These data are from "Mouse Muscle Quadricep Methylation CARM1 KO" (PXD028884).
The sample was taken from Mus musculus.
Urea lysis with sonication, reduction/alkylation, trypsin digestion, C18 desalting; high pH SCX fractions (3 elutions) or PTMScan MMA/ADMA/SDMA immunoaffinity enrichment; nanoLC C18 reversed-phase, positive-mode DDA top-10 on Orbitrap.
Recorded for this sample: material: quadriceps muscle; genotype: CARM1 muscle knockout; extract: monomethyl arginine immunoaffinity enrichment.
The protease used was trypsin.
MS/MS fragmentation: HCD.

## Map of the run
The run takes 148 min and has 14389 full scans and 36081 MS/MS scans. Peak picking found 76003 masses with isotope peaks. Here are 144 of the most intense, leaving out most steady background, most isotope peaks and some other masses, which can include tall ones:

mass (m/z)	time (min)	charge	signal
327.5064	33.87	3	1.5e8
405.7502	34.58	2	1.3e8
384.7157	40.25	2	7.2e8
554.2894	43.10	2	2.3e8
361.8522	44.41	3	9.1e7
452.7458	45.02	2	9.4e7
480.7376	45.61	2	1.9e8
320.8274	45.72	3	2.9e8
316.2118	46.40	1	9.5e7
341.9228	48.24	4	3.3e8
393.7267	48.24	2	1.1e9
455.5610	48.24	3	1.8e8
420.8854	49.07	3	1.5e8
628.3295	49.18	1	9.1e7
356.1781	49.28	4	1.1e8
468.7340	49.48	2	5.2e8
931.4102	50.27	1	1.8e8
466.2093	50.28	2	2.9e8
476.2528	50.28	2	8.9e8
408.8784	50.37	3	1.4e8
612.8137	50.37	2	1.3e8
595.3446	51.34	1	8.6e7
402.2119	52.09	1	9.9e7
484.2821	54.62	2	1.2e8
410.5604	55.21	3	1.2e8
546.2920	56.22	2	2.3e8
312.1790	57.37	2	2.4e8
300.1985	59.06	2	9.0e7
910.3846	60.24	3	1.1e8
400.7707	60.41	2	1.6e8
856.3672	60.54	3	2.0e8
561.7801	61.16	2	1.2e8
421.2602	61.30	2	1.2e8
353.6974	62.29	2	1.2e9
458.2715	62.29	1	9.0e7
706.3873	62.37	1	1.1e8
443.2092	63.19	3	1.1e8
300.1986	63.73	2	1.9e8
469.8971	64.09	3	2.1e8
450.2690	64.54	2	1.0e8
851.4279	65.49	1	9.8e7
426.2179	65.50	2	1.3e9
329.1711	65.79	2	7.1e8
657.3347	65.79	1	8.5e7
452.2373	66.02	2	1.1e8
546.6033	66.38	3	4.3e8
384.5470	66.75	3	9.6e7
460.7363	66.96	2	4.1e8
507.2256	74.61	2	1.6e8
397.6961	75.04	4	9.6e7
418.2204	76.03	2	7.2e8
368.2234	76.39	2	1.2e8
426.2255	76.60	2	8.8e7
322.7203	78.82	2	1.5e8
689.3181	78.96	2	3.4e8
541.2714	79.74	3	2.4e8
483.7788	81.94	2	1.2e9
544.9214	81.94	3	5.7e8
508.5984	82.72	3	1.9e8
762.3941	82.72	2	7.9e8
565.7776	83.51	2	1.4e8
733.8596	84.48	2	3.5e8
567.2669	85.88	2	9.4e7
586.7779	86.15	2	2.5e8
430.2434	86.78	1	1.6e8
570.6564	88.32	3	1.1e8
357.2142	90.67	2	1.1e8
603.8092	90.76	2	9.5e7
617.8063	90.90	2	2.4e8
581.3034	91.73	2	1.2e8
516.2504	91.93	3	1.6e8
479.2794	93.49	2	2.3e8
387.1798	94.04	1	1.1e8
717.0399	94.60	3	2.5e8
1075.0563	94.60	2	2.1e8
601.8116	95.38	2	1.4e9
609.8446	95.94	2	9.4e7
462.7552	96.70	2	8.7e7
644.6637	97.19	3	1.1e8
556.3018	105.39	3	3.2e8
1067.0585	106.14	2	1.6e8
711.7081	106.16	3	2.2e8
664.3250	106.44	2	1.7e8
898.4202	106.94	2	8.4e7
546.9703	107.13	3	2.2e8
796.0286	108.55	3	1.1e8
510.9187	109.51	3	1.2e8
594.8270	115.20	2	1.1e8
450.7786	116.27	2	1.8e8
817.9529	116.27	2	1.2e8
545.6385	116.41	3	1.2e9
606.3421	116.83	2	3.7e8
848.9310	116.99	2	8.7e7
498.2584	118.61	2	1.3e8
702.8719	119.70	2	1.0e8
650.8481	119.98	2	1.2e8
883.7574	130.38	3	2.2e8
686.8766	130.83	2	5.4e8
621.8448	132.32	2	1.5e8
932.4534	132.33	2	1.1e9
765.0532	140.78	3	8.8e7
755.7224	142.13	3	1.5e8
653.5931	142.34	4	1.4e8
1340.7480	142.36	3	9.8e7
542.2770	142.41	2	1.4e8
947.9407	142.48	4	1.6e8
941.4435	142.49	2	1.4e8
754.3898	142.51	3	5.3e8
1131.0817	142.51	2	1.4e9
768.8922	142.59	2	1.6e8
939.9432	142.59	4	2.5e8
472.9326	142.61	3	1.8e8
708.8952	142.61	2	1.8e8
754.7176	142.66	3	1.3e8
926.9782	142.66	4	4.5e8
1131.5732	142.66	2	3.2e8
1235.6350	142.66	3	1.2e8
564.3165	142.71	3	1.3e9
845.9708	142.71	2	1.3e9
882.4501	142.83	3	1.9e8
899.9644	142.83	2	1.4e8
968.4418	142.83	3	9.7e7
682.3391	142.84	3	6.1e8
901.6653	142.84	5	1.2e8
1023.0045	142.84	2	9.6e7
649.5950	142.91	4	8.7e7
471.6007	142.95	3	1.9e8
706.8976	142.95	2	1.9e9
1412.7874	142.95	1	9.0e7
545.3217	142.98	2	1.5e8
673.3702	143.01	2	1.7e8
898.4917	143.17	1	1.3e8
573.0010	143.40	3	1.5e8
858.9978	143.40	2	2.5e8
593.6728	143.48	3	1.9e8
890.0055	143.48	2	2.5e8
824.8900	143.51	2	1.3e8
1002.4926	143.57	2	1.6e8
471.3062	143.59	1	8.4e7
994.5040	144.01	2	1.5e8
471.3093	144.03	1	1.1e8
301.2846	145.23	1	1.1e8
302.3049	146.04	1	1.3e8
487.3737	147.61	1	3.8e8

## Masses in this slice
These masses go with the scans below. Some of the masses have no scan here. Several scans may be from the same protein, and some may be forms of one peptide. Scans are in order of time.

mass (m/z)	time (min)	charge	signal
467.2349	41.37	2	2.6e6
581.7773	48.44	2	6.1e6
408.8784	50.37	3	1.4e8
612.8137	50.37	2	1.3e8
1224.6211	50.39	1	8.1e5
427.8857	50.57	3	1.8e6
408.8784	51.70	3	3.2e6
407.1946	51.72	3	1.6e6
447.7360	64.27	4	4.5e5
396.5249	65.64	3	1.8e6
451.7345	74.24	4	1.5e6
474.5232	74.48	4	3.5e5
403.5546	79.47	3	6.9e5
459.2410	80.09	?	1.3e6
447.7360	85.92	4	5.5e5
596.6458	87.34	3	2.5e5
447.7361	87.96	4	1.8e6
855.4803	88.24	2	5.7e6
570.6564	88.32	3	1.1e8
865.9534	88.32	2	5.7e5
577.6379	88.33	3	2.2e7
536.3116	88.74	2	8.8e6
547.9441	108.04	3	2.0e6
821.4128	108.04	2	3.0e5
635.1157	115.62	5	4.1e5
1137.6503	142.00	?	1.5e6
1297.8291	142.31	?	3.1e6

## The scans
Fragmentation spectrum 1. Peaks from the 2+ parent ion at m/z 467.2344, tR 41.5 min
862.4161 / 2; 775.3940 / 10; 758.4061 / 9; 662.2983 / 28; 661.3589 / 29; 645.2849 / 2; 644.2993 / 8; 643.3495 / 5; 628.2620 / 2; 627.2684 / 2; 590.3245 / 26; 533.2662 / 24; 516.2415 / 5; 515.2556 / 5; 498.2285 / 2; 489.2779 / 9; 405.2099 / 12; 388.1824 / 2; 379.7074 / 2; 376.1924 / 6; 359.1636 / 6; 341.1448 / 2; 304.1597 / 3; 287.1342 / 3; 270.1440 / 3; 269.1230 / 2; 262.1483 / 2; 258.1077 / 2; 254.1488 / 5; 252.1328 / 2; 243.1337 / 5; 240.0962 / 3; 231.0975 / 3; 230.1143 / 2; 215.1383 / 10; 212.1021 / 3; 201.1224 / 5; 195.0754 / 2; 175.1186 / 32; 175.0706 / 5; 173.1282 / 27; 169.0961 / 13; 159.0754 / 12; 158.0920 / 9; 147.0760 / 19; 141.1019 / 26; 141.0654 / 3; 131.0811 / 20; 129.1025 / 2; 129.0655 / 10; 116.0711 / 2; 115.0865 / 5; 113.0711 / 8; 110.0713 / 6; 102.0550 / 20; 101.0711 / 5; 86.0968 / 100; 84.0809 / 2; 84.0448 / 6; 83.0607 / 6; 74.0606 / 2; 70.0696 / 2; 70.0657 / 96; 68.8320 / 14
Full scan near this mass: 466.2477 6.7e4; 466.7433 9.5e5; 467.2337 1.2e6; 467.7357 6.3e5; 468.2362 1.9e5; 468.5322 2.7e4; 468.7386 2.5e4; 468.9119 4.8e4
Ions assigned: 175.1186 (y1), 304.1597 (y2), 405.2099 (y3), 533.2662 (y4), 662.2983 (y5), 775.3940 (y6), 862.4161 (y7), 159.0754 (b2), 158.0920 (y1-17), 287.1342 (y2-17), 388.1824 (y3-17), 515.2556 (y4-18), 516.2415 (y4-17), 644.2993 (y5-18), 645.2849 (y5-17), 141.0654 (b2-18), 254.1488 (b3-18), 131.0811 (a2), 173.1282 (int. SL-28), 201.1224 (int. SL), 212.1021 (int. QT-18), 215.1383 (int. LE-28), 230.1143 (int. QT), 231.0975 (int. TE), 240.0962 (int. EQ-18), 243.1337 (int. LE), 258.1077 (int. EQ), 74.0606 (Imm-T), 84.0448 (Imm-E-18), 86.0968 (Imm-L/I), 101.0711 (Imm-Q), 102.0550 (Imm-E)
Peptide call: ASLEQTER, very strong, 99%

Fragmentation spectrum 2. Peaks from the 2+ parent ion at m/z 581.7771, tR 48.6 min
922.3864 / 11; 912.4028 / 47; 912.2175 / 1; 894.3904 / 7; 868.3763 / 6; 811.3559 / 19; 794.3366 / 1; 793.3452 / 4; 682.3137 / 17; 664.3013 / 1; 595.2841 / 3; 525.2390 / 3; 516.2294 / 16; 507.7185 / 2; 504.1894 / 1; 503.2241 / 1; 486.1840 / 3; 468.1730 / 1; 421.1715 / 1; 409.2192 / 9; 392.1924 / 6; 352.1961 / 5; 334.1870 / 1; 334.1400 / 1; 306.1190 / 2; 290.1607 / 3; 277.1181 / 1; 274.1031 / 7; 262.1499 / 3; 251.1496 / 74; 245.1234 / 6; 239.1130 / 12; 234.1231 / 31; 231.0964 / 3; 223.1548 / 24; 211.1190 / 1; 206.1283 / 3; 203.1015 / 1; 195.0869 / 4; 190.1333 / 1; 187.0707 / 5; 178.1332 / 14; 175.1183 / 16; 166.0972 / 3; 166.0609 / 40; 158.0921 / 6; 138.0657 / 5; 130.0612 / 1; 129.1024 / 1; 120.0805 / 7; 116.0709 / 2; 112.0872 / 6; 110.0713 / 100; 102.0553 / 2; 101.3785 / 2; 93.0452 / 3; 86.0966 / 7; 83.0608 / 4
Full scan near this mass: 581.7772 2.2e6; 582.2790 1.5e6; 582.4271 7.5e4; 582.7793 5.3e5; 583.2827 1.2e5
Ions assigned: 175.1183 (y1), 262.1499 (y2), 409.2192 (y3), 595.2841 (y5), 682.3137 (y6), 811.3559 (y7), 912.4028 (y8), 525.2390 (y9^2+), 251.1496 (b2), 352.1961 (b3), 158.0921 (y1-17), 245.1234 (y2-17), 392.1924 (y3-17), 664.3013 (y6-18), 793.3452 (y7-18), 794.3366 (y7-17), 894.3904 (y8-18), 516.2294 (y9-18^2+), 334.1870 (b3-18), 223.1548 (a2), 187.0707 (int. GE), 203.1015 (int. TE-28), 211.1190 (int. HT-28), 231.0964 (int. TE), 239.1130 (int. HT), 274.1031 (int. ESG), 277.1181 (int. EF), 334.1400 (int. GEF), 421.1715 (int. SGEF), 86.0966 (Imm-L/I), 102.0553 (Imm-E), 110.0713 (Imm-H), 112.0872 (Imm-R-17), 120.0805 (Imm-F)
Peptide call: LHTESGEFSR, very strong, 99%

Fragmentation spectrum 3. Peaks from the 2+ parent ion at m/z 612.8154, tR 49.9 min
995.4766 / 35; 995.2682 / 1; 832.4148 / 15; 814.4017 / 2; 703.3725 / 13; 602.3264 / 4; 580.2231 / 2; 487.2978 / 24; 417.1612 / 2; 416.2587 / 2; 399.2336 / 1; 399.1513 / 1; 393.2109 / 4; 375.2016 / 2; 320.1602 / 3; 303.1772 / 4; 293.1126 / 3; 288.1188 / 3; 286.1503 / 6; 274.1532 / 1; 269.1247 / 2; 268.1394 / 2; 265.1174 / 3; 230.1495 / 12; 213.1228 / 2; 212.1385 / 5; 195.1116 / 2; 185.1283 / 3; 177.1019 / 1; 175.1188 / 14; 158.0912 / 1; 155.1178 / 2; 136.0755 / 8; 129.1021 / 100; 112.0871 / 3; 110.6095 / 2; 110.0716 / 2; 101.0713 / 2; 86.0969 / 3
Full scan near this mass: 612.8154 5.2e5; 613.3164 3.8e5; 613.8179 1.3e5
Ions assigned: 175.1188 (y1), 303.1772 (y2), 416.2587 (y3), 487.2978 (y4), 602.3264 (y5), 703.3725 (y6), 832.4148 (y7), 995.4766 (y8), 230.1495 (b2), 393.2109 (b3), 158.0912 (y1-17), 286.1503 (y2-17), 399.2336 (y3-17), 814.4017 (y7-18), 212.1385 (b2-18), 213.1228 (b2-17), 375.2016 (b3-18), 185.1283 (int. AI), 265.1174 (int. YE-28), 288.1188 (int. TDA), 293.1126 (int. YE), 417.1612 (int. ETDA), 86.0969 (Imm-L/I), 101.0713 (Imm-Q), 112.0871 (Imm-R-17), 136.0755 (Imm-Y)
Peptide call: TKYETDAIQR, very strong, 99%

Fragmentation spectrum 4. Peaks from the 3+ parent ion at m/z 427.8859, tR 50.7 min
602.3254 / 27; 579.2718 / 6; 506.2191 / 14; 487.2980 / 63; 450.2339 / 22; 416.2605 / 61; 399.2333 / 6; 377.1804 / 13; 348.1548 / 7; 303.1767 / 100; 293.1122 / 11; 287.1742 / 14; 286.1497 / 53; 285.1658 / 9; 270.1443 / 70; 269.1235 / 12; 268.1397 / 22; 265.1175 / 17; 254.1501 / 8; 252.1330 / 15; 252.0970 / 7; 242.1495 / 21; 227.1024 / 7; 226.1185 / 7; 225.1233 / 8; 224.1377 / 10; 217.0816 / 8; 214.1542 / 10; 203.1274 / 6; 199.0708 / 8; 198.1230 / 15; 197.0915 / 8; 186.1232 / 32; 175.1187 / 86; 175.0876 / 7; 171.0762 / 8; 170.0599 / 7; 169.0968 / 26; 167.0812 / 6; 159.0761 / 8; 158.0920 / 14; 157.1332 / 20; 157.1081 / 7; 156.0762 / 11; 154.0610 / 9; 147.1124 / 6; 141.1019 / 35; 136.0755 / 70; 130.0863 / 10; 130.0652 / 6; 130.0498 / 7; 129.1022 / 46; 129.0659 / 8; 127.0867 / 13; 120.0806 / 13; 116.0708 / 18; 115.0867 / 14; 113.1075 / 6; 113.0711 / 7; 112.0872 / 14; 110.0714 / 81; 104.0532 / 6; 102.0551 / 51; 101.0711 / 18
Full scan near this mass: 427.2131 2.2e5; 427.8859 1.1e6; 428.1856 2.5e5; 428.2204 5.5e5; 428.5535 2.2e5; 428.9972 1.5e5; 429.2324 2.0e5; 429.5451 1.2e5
Relative to scan 3, the neutral mass is about 57.02 Da heavier. Shared peaks include that scan's y1, y2, y3, y4 and y5. Moved by the same mass: that scan's b2 to 287.1742, b3 to 450.2339.
Ions assigned: 175.1187 (y1), 303.1767 (y2), 416.2605 (y3), 487.2980 (y4), 602.3254 (y5), 159.0761 (b1), 287.1742 (b2), 450.2339 (b3), 579.2718 (b4), 157.1081 (y1-18), 158.0920 (y1-17), 285.1658 (y2-18), 286.1497 (y2-17), 399.2333 (y3-17), 270.1443 (b2-17), 199.0708 (int. TD-18), 214.1542 (int. IQ-28), 217.0816 (int. TD), 242.1495 (int. IQ), 265.1175 (int. YE-28), 293.1122 (int. YE), 101.0711 (Imm-Q), 102.0551 (Imm-E), 112.0872 (Imm-R-17), 136.0755 (Imm-Y)
Peptide call: [Carbamidomethyl]-TKYETDAIQR, moderate, 70%; alternatively anything else, very weak, 30%

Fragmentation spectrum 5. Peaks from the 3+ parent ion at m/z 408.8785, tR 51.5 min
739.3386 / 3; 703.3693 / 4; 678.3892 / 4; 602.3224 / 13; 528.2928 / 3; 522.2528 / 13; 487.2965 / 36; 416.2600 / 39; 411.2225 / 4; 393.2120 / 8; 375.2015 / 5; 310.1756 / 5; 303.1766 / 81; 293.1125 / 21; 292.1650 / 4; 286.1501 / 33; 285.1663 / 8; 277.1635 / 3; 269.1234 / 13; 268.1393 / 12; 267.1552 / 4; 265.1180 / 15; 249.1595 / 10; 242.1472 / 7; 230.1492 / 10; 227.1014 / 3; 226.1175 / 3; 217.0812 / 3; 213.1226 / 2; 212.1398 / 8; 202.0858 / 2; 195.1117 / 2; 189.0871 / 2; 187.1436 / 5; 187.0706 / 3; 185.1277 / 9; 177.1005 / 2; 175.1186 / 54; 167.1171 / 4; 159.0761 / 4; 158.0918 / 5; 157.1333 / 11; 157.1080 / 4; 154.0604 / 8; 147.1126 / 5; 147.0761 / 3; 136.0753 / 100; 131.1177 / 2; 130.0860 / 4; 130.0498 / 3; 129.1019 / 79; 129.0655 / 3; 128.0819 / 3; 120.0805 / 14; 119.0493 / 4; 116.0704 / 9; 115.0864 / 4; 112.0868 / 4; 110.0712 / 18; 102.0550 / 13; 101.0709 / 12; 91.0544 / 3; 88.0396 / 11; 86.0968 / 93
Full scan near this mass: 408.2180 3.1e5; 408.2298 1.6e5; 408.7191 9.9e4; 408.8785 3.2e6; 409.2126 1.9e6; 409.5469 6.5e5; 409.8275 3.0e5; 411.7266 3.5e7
The same neutral mass as scan 3, at another charge, but 2 min later. Shared peaks include scan 3's b2, b3, y1, y2, y3, y4, y5 and y6.
Ions assigned: 175.1186 (y1), 303.1766 (y2), 416.2600 (y3), 487.2965 (y4), 602.3224 (y5), 703.3693 (y6), 230.1492 (b2), 393.2120 (b3), 522.2528 (b4), 157.1080 (y1-18), 158.0918 (y1-17), 285.1663 (y2-18), 286.1501 (y2-17), 212.1398 (b2-18), 213.1226 (b2-17), 375.2015 (b3-18), 157.1333 (int. AI-28), 159.0761 (int. DA-28), 185.1277 (int. AI), 187.0706 (int. DA), 189.0871 (int. TD-28), 217.0812 (int. TD), 242.1472 (int. IQ), 265.1180 (int. YE-28), 292.1650 (int. KY), 293.1125 (int. YE), 86.0968 (Imm-L/I), 88.0396 (Imm-D), 101.0709 (Imm-Q), 102.0550 (Imm-E), 112.0868 (Imm-R-17), 136.0753 (Imm-Y)
Peptide call: TKYETDAIQR, very strong, 98%

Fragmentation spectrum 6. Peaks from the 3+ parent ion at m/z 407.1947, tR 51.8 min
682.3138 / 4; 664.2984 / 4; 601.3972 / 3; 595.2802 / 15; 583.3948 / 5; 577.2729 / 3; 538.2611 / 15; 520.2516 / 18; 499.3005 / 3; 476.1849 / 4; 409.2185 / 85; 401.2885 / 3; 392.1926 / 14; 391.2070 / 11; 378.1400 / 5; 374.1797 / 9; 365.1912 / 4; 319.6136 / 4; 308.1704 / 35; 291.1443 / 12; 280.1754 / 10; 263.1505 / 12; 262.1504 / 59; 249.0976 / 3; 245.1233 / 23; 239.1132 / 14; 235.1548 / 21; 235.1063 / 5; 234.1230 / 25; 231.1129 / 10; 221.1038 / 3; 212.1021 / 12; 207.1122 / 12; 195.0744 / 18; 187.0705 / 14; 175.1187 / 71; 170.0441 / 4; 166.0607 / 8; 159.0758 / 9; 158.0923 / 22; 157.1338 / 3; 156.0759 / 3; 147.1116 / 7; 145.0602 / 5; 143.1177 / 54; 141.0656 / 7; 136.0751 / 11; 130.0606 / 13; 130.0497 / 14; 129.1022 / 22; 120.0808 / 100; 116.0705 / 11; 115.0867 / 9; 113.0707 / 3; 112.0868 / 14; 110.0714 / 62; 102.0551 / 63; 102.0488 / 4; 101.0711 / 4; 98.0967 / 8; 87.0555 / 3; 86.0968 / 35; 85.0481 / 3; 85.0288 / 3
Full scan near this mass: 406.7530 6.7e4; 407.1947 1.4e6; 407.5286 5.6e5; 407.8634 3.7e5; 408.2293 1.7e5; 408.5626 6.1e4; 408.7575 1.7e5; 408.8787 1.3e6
Against scan 2, this peptide measures about 57.02 Da heavier. Recurring here: scan 2's y1, y2 and y5. Moved by the same mass: scan 2's b2 to 308.1704, b3 to 409.2185.
Ions assigned: 175.1187 (y1), 262.1504 (y2), 595.2802 (y5), 308.1704 (b2), 409.2185 (b3), 538.2611 (b4), 682.3138 (b6), 158.0923 (y1-17), 245.1233 (y2-17), 392.1926 (y3-17), 577.2729 (y5-18), 391.2070 (b3-18), 520.2516 (b4-18), 664.2984 (b6-18), 143.1177 (a1), 280.1754 (a2), 145.0602 (int. SG), 159.0758 (int. GE-28), 187.0705 (int. GE), 207.1122 (int. FS-28), 221.1038 (int. HT-18), 235.1063 (int. FS), 239.1132 (int. HT), 86.0968 (Imm-L/I), 102.0551 (Imm-E), 110.0714 (Imm-H), 112.0868 (Imm-R-17), 120.0808 (Imm-F)
Peptide call: [Carbamidomethyl]-LHTESGEFSR, weak, 60%; alternatively LH[Carbamidomethyl]TESGEFSR, very weak, 15%; alternatively anything else, very weak, 25%
Too few site-determining ions to place the modification firmly.

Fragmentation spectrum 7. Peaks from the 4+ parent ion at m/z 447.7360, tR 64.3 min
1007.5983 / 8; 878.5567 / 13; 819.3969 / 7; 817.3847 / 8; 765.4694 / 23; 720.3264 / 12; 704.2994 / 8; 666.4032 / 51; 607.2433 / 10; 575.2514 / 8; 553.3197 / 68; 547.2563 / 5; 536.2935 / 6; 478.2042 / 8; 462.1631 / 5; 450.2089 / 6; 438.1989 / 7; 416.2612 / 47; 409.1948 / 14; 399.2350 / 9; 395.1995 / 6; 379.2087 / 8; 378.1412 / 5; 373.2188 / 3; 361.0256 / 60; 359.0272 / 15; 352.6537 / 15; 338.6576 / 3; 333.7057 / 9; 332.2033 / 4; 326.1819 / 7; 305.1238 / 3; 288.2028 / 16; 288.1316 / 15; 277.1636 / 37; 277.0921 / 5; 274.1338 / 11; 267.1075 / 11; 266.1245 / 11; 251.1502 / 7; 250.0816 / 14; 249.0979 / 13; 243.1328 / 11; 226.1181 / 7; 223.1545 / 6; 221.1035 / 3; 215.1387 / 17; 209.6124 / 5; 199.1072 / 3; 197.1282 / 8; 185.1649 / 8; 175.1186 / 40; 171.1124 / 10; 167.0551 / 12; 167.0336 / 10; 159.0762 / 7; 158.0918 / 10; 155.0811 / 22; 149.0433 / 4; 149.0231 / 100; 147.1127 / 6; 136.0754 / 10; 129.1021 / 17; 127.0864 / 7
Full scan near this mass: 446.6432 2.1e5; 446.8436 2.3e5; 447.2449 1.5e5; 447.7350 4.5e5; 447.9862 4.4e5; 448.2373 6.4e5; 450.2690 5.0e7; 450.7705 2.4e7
Ions assigned: 175.1186 (y1), 288.2028 (y2), 416.2612 (y3), 553.3197 (y4), 277.1636 (y4^2+), 666.4032 (y5), 333.7057 (y5^2+), 765.4694 (y6), 878.5567 (y7), 1007.5983 (y8), 159.0762 (b1), 158.0918 (y1-17), 399.2350 (y3-17), 536.2935 (y4-17), 226.1181 (int. PGA), 379.2087 (int. LHQ)
Peptide call: [Carbamidomethyl]-TPGAMEHELVLHQLR, weak, 60%; alternatively TPGAMEH[Carbamidomethyl]ELVLHQLR, very weak, 10%; alternatively anything else, very weak, 30%
Too few site-determining ions to place the modification firmly.

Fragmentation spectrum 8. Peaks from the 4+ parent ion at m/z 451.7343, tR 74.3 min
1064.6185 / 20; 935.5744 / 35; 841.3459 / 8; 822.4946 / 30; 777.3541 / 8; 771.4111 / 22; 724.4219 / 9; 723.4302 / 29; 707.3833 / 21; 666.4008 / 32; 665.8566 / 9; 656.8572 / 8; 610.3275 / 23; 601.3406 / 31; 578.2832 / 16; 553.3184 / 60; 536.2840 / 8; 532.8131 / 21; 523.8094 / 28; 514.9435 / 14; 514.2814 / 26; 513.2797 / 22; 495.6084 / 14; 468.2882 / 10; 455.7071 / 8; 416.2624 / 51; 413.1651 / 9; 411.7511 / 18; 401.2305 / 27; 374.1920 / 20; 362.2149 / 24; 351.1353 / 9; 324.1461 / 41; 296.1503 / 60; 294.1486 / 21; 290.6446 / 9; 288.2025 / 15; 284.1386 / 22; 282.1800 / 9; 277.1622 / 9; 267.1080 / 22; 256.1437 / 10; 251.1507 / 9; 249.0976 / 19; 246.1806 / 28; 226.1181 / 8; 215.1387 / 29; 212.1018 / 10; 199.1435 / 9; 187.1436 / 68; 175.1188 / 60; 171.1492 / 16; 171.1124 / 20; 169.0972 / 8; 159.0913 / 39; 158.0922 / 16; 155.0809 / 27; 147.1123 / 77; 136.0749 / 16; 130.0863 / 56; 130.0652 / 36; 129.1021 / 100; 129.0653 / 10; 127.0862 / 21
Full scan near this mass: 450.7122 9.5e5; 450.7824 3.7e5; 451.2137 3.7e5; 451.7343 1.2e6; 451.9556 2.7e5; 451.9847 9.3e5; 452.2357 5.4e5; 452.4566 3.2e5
Ions assigned: none
Peptide call: not identified

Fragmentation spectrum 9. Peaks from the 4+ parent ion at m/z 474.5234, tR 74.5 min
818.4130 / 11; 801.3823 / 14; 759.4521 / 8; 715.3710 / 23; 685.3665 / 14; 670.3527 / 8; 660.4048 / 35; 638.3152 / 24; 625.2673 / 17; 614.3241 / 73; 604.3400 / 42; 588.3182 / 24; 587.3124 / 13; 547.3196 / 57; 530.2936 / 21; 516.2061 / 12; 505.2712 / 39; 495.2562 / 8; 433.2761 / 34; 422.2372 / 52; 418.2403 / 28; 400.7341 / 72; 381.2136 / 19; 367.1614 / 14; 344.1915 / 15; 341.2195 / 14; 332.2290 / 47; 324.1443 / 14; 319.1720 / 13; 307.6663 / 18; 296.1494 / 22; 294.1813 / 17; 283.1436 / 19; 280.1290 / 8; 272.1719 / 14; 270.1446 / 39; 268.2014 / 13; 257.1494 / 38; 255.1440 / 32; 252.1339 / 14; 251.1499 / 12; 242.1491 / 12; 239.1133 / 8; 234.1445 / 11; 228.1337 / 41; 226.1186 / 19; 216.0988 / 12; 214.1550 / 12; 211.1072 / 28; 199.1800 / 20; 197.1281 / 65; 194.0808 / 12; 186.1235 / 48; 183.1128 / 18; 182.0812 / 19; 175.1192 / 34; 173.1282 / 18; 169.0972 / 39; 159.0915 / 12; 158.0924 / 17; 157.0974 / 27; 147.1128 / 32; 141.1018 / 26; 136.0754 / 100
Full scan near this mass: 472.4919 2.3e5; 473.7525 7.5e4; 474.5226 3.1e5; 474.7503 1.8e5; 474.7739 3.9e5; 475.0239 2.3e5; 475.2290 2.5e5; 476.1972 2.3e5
Ions assigned: 147.1128 (y1), 332.2290 (y2), 433.2761 (y3), 547.3196 (y4), 183.1128 (y4^3+), 660.4048 (y5), 228.1337 (b2), 341.2195 (b3), 530.2936 (y4-17), 211.1072 (b2-17)
Peptide call: VQLLHTQNTSLINTK[Carbamidomethyl]K, very weak, 35%; alternatively anything else, moderate, 65%

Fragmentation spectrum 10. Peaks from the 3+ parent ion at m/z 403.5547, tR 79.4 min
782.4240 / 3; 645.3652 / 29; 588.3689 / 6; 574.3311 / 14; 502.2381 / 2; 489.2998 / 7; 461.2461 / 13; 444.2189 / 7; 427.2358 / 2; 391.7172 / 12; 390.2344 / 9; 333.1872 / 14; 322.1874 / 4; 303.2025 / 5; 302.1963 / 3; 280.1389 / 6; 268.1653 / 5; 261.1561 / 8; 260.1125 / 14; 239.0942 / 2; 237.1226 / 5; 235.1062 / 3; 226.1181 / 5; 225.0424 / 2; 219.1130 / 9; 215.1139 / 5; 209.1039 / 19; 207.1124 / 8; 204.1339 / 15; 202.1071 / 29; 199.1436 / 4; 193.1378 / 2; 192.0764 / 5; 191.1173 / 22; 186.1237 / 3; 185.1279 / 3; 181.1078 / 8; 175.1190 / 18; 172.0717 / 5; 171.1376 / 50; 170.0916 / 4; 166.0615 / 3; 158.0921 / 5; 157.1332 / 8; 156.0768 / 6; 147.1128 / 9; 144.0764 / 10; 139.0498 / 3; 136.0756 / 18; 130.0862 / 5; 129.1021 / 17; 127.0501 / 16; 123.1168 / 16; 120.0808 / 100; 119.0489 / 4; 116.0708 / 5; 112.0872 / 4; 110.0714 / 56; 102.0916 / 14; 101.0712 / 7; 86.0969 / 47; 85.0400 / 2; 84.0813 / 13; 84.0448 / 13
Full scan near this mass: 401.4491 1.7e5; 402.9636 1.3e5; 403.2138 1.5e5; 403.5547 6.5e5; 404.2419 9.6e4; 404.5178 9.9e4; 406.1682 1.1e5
Ions assigned: 175.1190 (y1), 333.1872 (y3), 461.2461 (y4), 574.3311 (y5), 645.3652 (y6), 782.4240 (y7), 391.7172 (y7^2+), 172.0717 (b1), 158.0921 (y1-17), 444.2189 (y4-17), 144.0764 (a1), 215.1139 (a2), 280.1389 (int. AHA), 322.1874 (int. LAH), 84.0448 (Imm-Q-17), 86.0969 (Imm-L/I), 101.0712 (Imm-Q), 110.0714 (Imm-H), 112.0872 (Imm-R-17)
Peptide call: [Carbamidomethyl]-NALAHALQSAR, strong, 85%; alternatively anything else, very weak, 15%

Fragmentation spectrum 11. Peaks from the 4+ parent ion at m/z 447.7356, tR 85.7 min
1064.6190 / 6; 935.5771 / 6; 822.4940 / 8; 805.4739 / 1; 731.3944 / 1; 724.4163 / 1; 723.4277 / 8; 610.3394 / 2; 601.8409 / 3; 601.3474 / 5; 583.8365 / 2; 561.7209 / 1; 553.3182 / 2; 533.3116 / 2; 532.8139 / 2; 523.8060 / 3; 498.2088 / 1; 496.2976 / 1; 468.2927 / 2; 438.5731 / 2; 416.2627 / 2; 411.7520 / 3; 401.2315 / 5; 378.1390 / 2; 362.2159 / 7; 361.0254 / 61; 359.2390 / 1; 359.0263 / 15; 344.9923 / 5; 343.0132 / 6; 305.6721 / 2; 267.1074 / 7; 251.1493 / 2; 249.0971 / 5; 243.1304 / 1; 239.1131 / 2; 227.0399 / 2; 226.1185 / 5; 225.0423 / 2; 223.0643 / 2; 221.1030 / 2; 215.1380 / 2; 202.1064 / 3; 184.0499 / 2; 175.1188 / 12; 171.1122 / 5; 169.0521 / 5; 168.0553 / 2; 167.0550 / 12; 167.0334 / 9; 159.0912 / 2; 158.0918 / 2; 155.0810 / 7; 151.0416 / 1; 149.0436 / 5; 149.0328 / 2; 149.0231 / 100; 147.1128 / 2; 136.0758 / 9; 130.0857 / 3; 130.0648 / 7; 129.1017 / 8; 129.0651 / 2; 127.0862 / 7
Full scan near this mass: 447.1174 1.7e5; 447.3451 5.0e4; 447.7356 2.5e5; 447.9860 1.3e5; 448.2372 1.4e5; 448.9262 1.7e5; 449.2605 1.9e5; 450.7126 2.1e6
Ions assigned: 175.1188 (y1), 416.2627 (y3), 610.3394 (y4), 305.6721 (y4^2+), 723.4277 (y5), 362.2159 (y5^2+), 822.4940 (y6), 411.7520 (y6^2+), 935.5771 (y7), 468.2927 (y7^2+), 1064.6190 (y8), 532.8139 (y8^2+), 601.3474 (y9^2+), 401.2315 (y9^3+), 158.0918 (y1-17), 805.4739 (y6-17), 523.8060 (y8-18^2+), 171.1122 (a2), 226.1185 (int. PGA), 533.3116 (y8^2+ iso1)
Peptide call: TPGAMEHELVLH[Carbamidomethyl]QLR, strong, 90%

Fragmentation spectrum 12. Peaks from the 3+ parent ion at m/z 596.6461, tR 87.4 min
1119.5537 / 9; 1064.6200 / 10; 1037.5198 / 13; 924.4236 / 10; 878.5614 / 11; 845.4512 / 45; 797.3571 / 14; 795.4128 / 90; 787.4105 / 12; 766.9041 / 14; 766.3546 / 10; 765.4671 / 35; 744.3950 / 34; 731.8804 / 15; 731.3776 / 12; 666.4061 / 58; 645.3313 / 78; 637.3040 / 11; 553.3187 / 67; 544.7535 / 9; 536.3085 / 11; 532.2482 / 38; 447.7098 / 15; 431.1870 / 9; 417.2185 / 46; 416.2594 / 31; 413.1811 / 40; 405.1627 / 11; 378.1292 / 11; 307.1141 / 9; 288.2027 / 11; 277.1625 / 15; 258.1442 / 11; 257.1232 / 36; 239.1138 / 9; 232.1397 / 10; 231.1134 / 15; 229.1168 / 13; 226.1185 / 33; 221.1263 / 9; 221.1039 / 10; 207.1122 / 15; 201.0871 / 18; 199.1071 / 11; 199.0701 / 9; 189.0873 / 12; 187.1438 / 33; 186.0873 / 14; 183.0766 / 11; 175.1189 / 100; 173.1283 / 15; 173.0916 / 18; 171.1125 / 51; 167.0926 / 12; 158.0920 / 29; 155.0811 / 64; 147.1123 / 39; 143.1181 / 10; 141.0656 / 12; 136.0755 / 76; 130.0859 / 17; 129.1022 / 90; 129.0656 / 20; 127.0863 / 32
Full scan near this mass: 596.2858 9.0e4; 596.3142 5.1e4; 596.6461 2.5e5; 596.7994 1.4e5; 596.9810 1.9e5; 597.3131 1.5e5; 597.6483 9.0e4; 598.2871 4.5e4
Same neutral mass as scan 11, at another charge, but 2 min later. A modification may sit on another residue here, which would move the fragments between the two sites. The peaks in common include scan 11's y1, y3 and y8.
Ions assigned: 175.1189 (y1), 288.2027 (y2), 416.2594 (y3), 553.3187 (y4), 277.1625 (y4^2+), 666.4061 (y5), 765.4671 (y6), 878.5614 (y7), 1064.6200 (y8), 731.3776 (y11^2+), 766.9041 (y12^2+), 795.4128 (y13^2+), 199.1071 (b2), 158.0920 (y1-17), 171.1125 (a2), 226.1185 (int. PGA), 731.8804 (y11^2+ iso1)
Peptide call: TPGAMEHE[Carbamidomethyl]LVLHQLR, weak, 50%; alternatively TPGAMEH[Carbamidomethyl]ELVLHQLR, very weak, 25%; alternatively TPGAM[Carbamidomethyl]EHELVLHQLR, very weak, 10%; alternatively anything else, very weak, 15%
Too few site-determining ions to place the modification firmly.

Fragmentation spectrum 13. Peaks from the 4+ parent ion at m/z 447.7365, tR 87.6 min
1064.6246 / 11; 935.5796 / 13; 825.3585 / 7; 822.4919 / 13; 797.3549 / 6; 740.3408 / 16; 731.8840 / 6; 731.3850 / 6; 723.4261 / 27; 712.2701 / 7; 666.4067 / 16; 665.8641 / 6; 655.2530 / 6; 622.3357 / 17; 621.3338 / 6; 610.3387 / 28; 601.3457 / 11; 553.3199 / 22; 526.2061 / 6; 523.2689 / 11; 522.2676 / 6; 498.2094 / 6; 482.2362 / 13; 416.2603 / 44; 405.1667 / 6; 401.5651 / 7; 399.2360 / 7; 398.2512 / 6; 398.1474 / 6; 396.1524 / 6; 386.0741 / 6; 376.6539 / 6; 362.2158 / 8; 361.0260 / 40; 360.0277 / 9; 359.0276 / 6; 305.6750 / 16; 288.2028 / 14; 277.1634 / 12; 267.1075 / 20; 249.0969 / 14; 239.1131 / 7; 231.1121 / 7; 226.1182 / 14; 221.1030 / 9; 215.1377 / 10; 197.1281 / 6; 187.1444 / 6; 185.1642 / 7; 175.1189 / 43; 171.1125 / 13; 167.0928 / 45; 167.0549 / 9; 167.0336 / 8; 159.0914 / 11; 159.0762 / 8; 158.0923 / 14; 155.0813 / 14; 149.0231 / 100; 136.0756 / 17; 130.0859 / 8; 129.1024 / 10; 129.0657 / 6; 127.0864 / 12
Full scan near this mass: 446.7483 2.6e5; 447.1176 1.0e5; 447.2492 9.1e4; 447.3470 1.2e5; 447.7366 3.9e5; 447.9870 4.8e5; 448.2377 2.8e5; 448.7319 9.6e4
The same precursor as scan 11, but 2 min later. Shared peaks include scan 11's y4, y4^2+, y5, y5^2+, y6, y7, y8 and y9^2+.
Ions assigned: 175.1189 (y1), 288.2028 (y2), 416.2603 (y3), 610.3387 (y4), 305.6750 (y4^2+), 723.4261 (y5), 362.2158 (y5^2+), 822.4919 (y6), 935.5796 (y7), 1064.6246 (y8), 601.3457 (y9^2+), 665.8641 (y10^2+), 731.3850 (y11^2+), 158.0923 (y1-17), 398.2512 (y3-18), 399.2360 (y3-17), 171.1125 (a2), 226.1182 (int. PGA), 396.1524 (int. EHE), 398.1474 (int. MEH), 731.8840 (y11^2+ iso1)
Peptide call: TPGAMEHELVLH[Carbamidomethyl]QLR, moderate, 75%; alternatively anything else, very weak, 25%

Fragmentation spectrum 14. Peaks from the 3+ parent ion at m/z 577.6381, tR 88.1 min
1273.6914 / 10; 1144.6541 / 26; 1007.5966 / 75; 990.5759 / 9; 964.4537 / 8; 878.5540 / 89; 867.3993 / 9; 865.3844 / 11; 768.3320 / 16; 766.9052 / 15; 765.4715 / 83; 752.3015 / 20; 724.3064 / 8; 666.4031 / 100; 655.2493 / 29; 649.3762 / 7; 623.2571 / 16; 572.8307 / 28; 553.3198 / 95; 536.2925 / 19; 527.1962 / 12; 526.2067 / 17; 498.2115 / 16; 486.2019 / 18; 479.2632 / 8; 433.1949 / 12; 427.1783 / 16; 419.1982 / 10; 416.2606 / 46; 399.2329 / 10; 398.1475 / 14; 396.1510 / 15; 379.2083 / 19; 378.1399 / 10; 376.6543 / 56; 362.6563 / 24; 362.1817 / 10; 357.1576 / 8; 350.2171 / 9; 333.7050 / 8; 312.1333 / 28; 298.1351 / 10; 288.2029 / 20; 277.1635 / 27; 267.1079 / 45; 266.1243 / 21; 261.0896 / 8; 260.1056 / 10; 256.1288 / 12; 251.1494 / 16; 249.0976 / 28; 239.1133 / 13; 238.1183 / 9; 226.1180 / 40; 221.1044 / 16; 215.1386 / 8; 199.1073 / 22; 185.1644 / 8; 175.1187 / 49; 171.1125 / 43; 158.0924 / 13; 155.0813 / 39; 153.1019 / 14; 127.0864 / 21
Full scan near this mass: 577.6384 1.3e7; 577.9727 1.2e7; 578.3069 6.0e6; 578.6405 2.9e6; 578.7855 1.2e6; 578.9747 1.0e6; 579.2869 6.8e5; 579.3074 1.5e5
Relative to scan 11, this peptide measures about 57.02 Da lighter. Recurring here: scan 11's y1 and y3. Shifted by that mass, divided by the ion's charge: that scan's y4 to 553.3198, y4^2+ to 277.1635, y5 to 666.4031, y5^2+ to 333.7050, y6 to 765.4715.
Ions assigned: 175.1187 (y1), 288.2029 (y2), 416.2606 (y3), 553.3198 (y4), 277.1635 (y4^2+), 666.4031 (y5), 333.7050 (y5^2+), 765.4715 (y6), 878.5540 (y7), 1007.5966 (y8), 1144.6541 (y9), 572.8307 (y9^2+), 1273.6914 (y10), 766.9052 (y13^2+), 199.1073 (b2), 256.1288 (b3), 724.3064 (b7), 362.6563 (b7^2+), 427.1783 (b8^2+), 158.0924 (y1-17), 399.2329 (y3-17), 536.2925 (y4-17), 649.3762 (y5-17), 990.5759 (y8-17), 238.1183 (b3-18), 171.1125 (a2), 127.0864 (int. PG-28), 155.0813 (int. PG), 226.1180 (int. PGA), 239.1133 (int. EH-28), 249.0976 (int. EH-18), 251.1494 (int. LH), 260.1056 (int. GAM), 261.0896 (int. ME), 266.1243 (int. HQ), 267.1079 (int. EH), 350.2171 (int. VLH), 357.1576 (int. PGAM), 378.1399 (int. EHE-18), 379.2083 (int. LHQ), 396.1510 (int. EHE), 398.1475 (int. MEH), 479.2632 (int. HELV), 486.2019 (int. PGAME), 623.2571 (int. PGAMEH)
Peptide call: TPGAMEHELVLHQLR, very strong, 99%

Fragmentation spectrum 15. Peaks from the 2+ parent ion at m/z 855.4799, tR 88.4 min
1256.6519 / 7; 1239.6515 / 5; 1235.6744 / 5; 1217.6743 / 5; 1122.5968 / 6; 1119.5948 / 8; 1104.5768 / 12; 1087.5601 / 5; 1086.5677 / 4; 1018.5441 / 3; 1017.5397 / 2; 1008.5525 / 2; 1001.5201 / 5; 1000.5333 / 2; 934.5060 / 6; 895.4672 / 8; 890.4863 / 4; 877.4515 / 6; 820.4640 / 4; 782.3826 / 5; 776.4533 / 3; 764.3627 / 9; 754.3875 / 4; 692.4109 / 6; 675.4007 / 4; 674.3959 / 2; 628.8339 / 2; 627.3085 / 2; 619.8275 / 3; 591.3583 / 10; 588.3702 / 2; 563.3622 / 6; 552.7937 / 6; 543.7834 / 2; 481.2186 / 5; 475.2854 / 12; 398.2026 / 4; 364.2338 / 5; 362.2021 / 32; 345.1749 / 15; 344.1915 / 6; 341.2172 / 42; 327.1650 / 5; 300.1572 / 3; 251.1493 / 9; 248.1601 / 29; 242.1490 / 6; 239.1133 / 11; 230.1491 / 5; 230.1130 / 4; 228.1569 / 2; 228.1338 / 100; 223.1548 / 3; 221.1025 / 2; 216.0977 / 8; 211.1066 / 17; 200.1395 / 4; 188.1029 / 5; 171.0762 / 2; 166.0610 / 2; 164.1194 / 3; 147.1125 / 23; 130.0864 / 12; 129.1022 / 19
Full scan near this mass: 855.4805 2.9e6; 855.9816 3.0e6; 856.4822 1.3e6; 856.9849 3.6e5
Ions assigned: 147.1125 (y1), 248.1601 (y2), 362.2021 (y3), 475.2854 (y4), 588.3702 (y5), 675.4007 (y6), 776.4533 (y7), 890.4863 (y8), 1018.5441 (y9), 1119.5948 (y10), 1256.6519 (y11), 628.8339 (y11^2+), 228.1338 (b2), 341.2172 (b3), 591.3583 (b5), 692.4109 (b6), 820.4640 (b7), 934.5060 (b8), 1122.5968 (b10), 1235.6744 (b11), 129.1022 (y1-18), 130.0864 (y1-17), 230.1491 (y2-18), 344.1915 (y3-18), 345.1749 (y3-17), 1000.5333 (y9-18), 1001.5201 (y9-17), 619.8275 (y11-18^2+), 211.1066 (b2-17), 674.3959 (b6-18), 1017.5397 (b9-18), 1104.5768 (b10-18), 552.7937 (b10-18^2+), 200.1395 (a2), 563.3622 (a5), 188.1029 (int. NT-28), 216.0977 (int. NT), 221.1025 (int. HT-18), 223.1548 (int. LH-28), 230.1130 (int. TQ), 239.1133 (int. HT), 242.1490 (int. QL), 251.1493 (int. LH), 364.2338 (int. LLH)
Peptide call: VQLLHTQNTSLINTK, very strong, 99%

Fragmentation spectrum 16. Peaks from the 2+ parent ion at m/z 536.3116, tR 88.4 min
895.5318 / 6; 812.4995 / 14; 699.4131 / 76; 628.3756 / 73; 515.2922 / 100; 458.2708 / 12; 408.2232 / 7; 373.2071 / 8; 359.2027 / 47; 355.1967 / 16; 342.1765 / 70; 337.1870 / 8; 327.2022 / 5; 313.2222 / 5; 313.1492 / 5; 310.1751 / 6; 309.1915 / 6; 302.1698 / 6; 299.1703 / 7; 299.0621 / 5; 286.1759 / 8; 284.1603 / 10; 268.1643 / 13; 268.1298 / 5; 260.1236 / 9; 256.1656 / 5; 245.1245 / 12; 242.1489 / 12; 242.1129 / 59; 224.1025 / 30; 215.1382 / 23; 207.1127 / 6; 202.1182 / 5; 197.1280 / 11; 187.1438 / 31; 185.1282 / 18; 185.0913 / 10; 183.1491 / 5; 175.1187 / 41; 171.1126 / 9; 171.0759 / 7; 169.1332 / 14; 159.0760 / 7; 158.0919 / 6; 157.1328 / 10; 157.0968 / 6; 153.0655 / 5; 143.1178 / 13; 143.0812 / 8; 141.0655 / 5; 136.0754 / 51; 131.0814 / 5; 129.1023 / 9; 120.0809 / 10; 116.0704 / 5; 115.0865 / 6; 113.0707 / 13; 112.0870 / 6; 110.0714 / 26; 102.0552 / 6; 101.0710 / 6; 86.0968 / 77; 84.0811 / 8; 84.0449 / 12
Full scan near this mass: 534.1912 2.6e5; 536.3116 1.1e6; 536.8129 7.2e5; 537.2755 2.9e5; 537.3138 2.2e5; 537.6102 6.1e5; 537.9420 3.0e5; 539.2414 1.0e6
Ions assigned: 175.1187 (y1), 359.2027 (y3), 458.2708 (y4), 515.2922 (y5), 628.3756 (y6), 699.4131 (y7), 812.4995 (y8), 159.0760 (b2), 260.1236 (b3), 373.2071 (b4), 158.0919 (y1-17), 245.1245 (y2-17), 342.1765 (y3-17), 895.5318 (y9-18), 141.0655 (b2-18), 242.1129 (b3-18), 355.1967 (b4-18), 131.0814 (a2), 129.1023 (int. GV-28), 143.1178 (int. LG-28), 157.0968 (int. GV), 157.1328 (int. LA-28), 169.1332 (int. VP-28), 171.1126 (int. LG), 185.0913 (int. PS), 185.1282 (int. LA), 187.1438 (int. TL-28), 197.1280 (int. VP), 215.1382 (int. TL), 242.1489 (int. ALG), 268.1643 (int. TLA-18), 284.1603 (int. VPS), 286.1759 (int. TLA), 302.1698 (int. STL), 86.0968 (Imm-L/I), 112.0870 (Imm-R-17)
Peptide call: ASTLALGVPSR, moderate, 75%; alternatively anything else, very weak, 25%

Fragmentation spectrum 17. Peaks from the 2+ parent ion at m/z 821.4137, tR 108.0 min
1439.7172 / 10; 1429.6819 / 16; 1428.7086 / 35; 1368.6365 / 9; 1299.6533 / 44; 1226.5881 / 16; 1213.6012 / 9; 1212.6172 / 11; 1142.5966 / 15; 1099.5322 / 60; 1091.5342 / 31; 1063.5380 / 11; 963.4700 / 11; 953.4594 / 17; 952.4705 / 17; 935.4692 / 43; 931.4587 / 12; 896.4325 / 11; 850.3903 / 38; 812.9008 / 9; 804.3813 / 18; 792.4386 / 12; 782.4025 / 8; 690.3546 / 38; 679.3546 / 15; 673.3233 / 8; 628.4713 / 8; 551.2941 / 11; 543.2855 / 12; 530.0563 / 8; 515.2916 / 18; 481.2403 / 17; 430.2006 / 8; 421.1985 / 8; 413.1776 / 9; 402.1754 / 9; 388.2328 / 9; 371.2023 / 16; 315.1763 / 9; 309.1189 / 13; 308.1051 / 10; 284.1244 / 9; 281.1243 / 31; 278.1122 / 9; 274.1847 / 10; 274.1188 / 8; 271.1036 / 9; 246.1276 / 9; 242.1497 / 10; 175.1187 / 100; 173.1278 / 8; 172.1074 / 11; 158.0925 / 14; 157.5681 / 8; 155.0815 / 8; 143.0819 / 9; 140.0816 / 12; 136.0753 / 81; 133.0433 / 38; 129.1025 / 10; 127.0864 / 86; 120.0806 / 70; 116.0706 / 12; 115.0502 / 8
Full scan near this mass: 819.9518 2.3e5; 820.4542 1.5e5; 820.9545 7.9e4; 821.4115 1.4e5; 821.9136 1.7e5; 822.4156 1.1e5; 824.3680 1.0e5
Ions assigned: 175.1187 (y1), 274.1847 (y2), 388.2328 (y3), 551.2941 (y4), 679.3546 (y5), 792.4386 (y6), 952.4705 (y7), 1099.5322 (y8), 1212.6172 (y9), 1299.6533 (y10), 1428.7086 (y11), 430.2006 (b3), 543.2855 (b4), 690.3546 (b5), 850.3903 (b6), 963.4700 (b7), 1091.5342 (b8), 1368.6365 (b10), 158.0925 (y1-17), 371.2023 (y3-17), 413.1776 (b3-17), 673.3233 (b5-17), 315.1763 (a2), 515.2916 (a4), 1063.5380 (a8), 812.9008 (prec-17^2+), 242.1497 (int. IQ), 278.1122 (int. YN), 308.1051 (int. FC[Carbamidomethyl]), 120.0806 (Imm-F), 133.0433 (Imm-C(cam)), 136.0753 (Imm-Y)
Peptide call: [Carbamidomethyl]-RESIFC[Carbamidomethyl]IQYNVR, strong, 90%

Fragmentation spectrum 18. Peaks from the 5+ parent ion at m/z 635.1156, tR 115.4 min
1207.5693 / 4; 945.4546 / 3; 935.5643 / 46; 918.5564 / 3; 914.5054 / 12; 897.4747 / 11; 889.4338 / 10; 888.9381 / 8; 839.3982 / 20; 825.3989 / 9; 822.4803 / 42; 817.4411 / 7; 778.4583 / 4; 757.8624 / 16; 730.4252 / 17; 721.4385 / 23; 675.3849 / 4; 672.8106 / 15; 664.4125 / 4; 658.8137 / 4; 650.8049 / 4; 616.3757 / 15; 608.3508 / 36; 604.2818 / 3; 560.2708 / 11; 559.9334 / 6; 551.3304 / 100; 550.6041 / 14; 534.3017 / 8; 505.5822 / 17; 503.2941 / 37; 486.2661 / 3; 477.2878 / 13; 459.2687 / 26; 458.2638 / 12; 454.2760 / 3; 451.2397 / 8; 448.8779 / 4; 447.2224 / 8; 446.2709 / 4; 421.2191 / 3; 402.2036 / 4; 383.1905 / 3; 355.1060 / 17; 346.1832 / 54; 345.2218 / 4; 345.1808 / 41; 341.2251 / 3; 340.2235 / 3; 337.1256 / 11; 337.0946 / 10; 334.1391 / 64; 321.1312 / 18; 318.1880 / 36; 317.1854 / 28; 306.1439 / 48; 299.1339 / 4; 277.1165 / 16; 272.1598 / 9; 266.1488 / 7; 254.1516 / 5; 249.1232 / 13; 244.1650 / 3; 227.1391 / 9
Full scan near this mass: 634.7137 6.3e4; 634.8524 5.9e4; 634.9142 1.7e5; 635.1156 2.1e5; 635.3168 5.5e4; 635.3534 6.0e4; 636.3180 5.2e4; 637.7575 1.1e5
Ions assigned: 345.2218 (y3), 446.2709 (y4), 503.2941 (y5), 616.3757 (y6), 730.4252 (y7), 817.4411 (y8), 914.5054 (y9), 889.4338 (b22^3+), 486.2661 (y5-17), 897.4747 (y9-17), 604.2818 (b5-18)
Peptide call: SKNYEFMWNPHLGYILTC[Carbamidomethyl]PSNLGTGLR via the M+3 peak, strong, 90%

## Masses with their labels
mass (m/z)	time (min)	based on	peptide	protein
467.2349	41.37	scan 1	ASLEQTER	Myh4
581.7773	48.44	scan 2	LHTESGEFSR	Myh4
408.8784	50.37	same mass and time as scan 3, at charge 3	TKYETDAIQR	Myh4 (or a close relative)
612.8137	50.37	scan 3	TKYETDAIQR	Myh4 (or a close relative)
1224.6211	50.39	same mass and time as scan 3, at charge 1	TKYETDAIQR	Myh4 (or a close relative)
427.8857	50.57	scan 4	[Carbamidomethyl]-TKYETDAIQR (uncertain)	Myh4 (or a close relative), if the peptide is right
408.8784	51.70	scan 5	TKYETDAIQR	Myh4 (or a close relative)
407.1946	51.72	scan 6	[Carbamidomethyl]-LHTESGEFSR (uncertain)	Myh4, if the peptide is right
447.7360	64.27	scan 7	[Carbamidomethyl]-TPGAMEHELVLHQLR (uncertain)	Myh4 (or a close relative), if the peptide is right
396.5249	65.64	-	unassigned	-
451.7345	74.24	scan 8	unassigned	-
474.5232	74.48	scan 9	VQLLHTQNTSLINTK[Carbamidomethyl]K (only a guess)	Myh4 (or a close relative), if the peptide is right
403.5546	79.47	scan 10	[Carbamidomethyl]-NALAHALQSAR	Myh4 (or a close relative)
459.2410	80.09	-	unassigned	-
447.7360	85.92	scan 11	TPGAMEHELVLH[Carbamidomethyl]QLR	Myh4 (or a close relative)
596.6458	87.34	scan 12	TPGAMEHE[Carbamidomethyl]LVLHQLR (site uncertain)	Myh4 (or a close relative)
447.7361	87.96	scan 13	TPGAMEHELVLH[Carbamidomethyl]QLR (uncertain)	Myh4 (or a close relative), if the peptide is right
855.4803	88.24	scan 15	VQLLHTQNTSLINTK	Myh4 (or a close relative)
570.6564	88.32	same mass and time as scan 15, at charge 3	VQLLHTQNTSLINTK	Myh4 (or a close relative)
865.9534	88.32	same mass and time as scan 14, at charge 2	TPGAMEHELVLHQLR	Myh4 (or a close relative)
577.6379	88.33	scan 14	TPGAMEHELVLHQLR	Myh4 (or a close relative)
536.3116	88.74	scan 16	ASTLALGVPSR (uncertain)	-
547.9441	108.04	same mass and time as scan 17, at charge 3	[Carbamidomethyl]-RESIFC[Carbamidomethyl]IQYNVR	Myh4 (or a close relative)
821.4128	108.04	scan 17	[Carbamidomethyl]-RESIFC[Carbamidomethyl]IQYNVR	Myh4 (or a close relative)
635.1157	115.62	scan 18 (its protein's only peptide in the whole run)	SKNYEFMWNPHLGYILTC[Carbamidomethyl]PSNLGTGLR via the M+3 peak	Ckb (rests on one peptide)
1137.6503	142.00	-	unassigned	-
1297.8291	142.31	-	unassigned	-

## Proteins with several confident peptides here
- Scans 1, 2, 3, 5, 10, 11, 12, 14, 15 and 17: 7 peptides of Myosin-4 (Myh4, Q5SX39). These scans cover residues 684-698, 812-823, 1284-1293, 1331-1341, 1377-1386, 1694-1701 and 1717-1731 of its 1939 residues. 5 of the peptides could also come from a close relative. Scans 4, 6, 7, 9 and 13 may belong here too.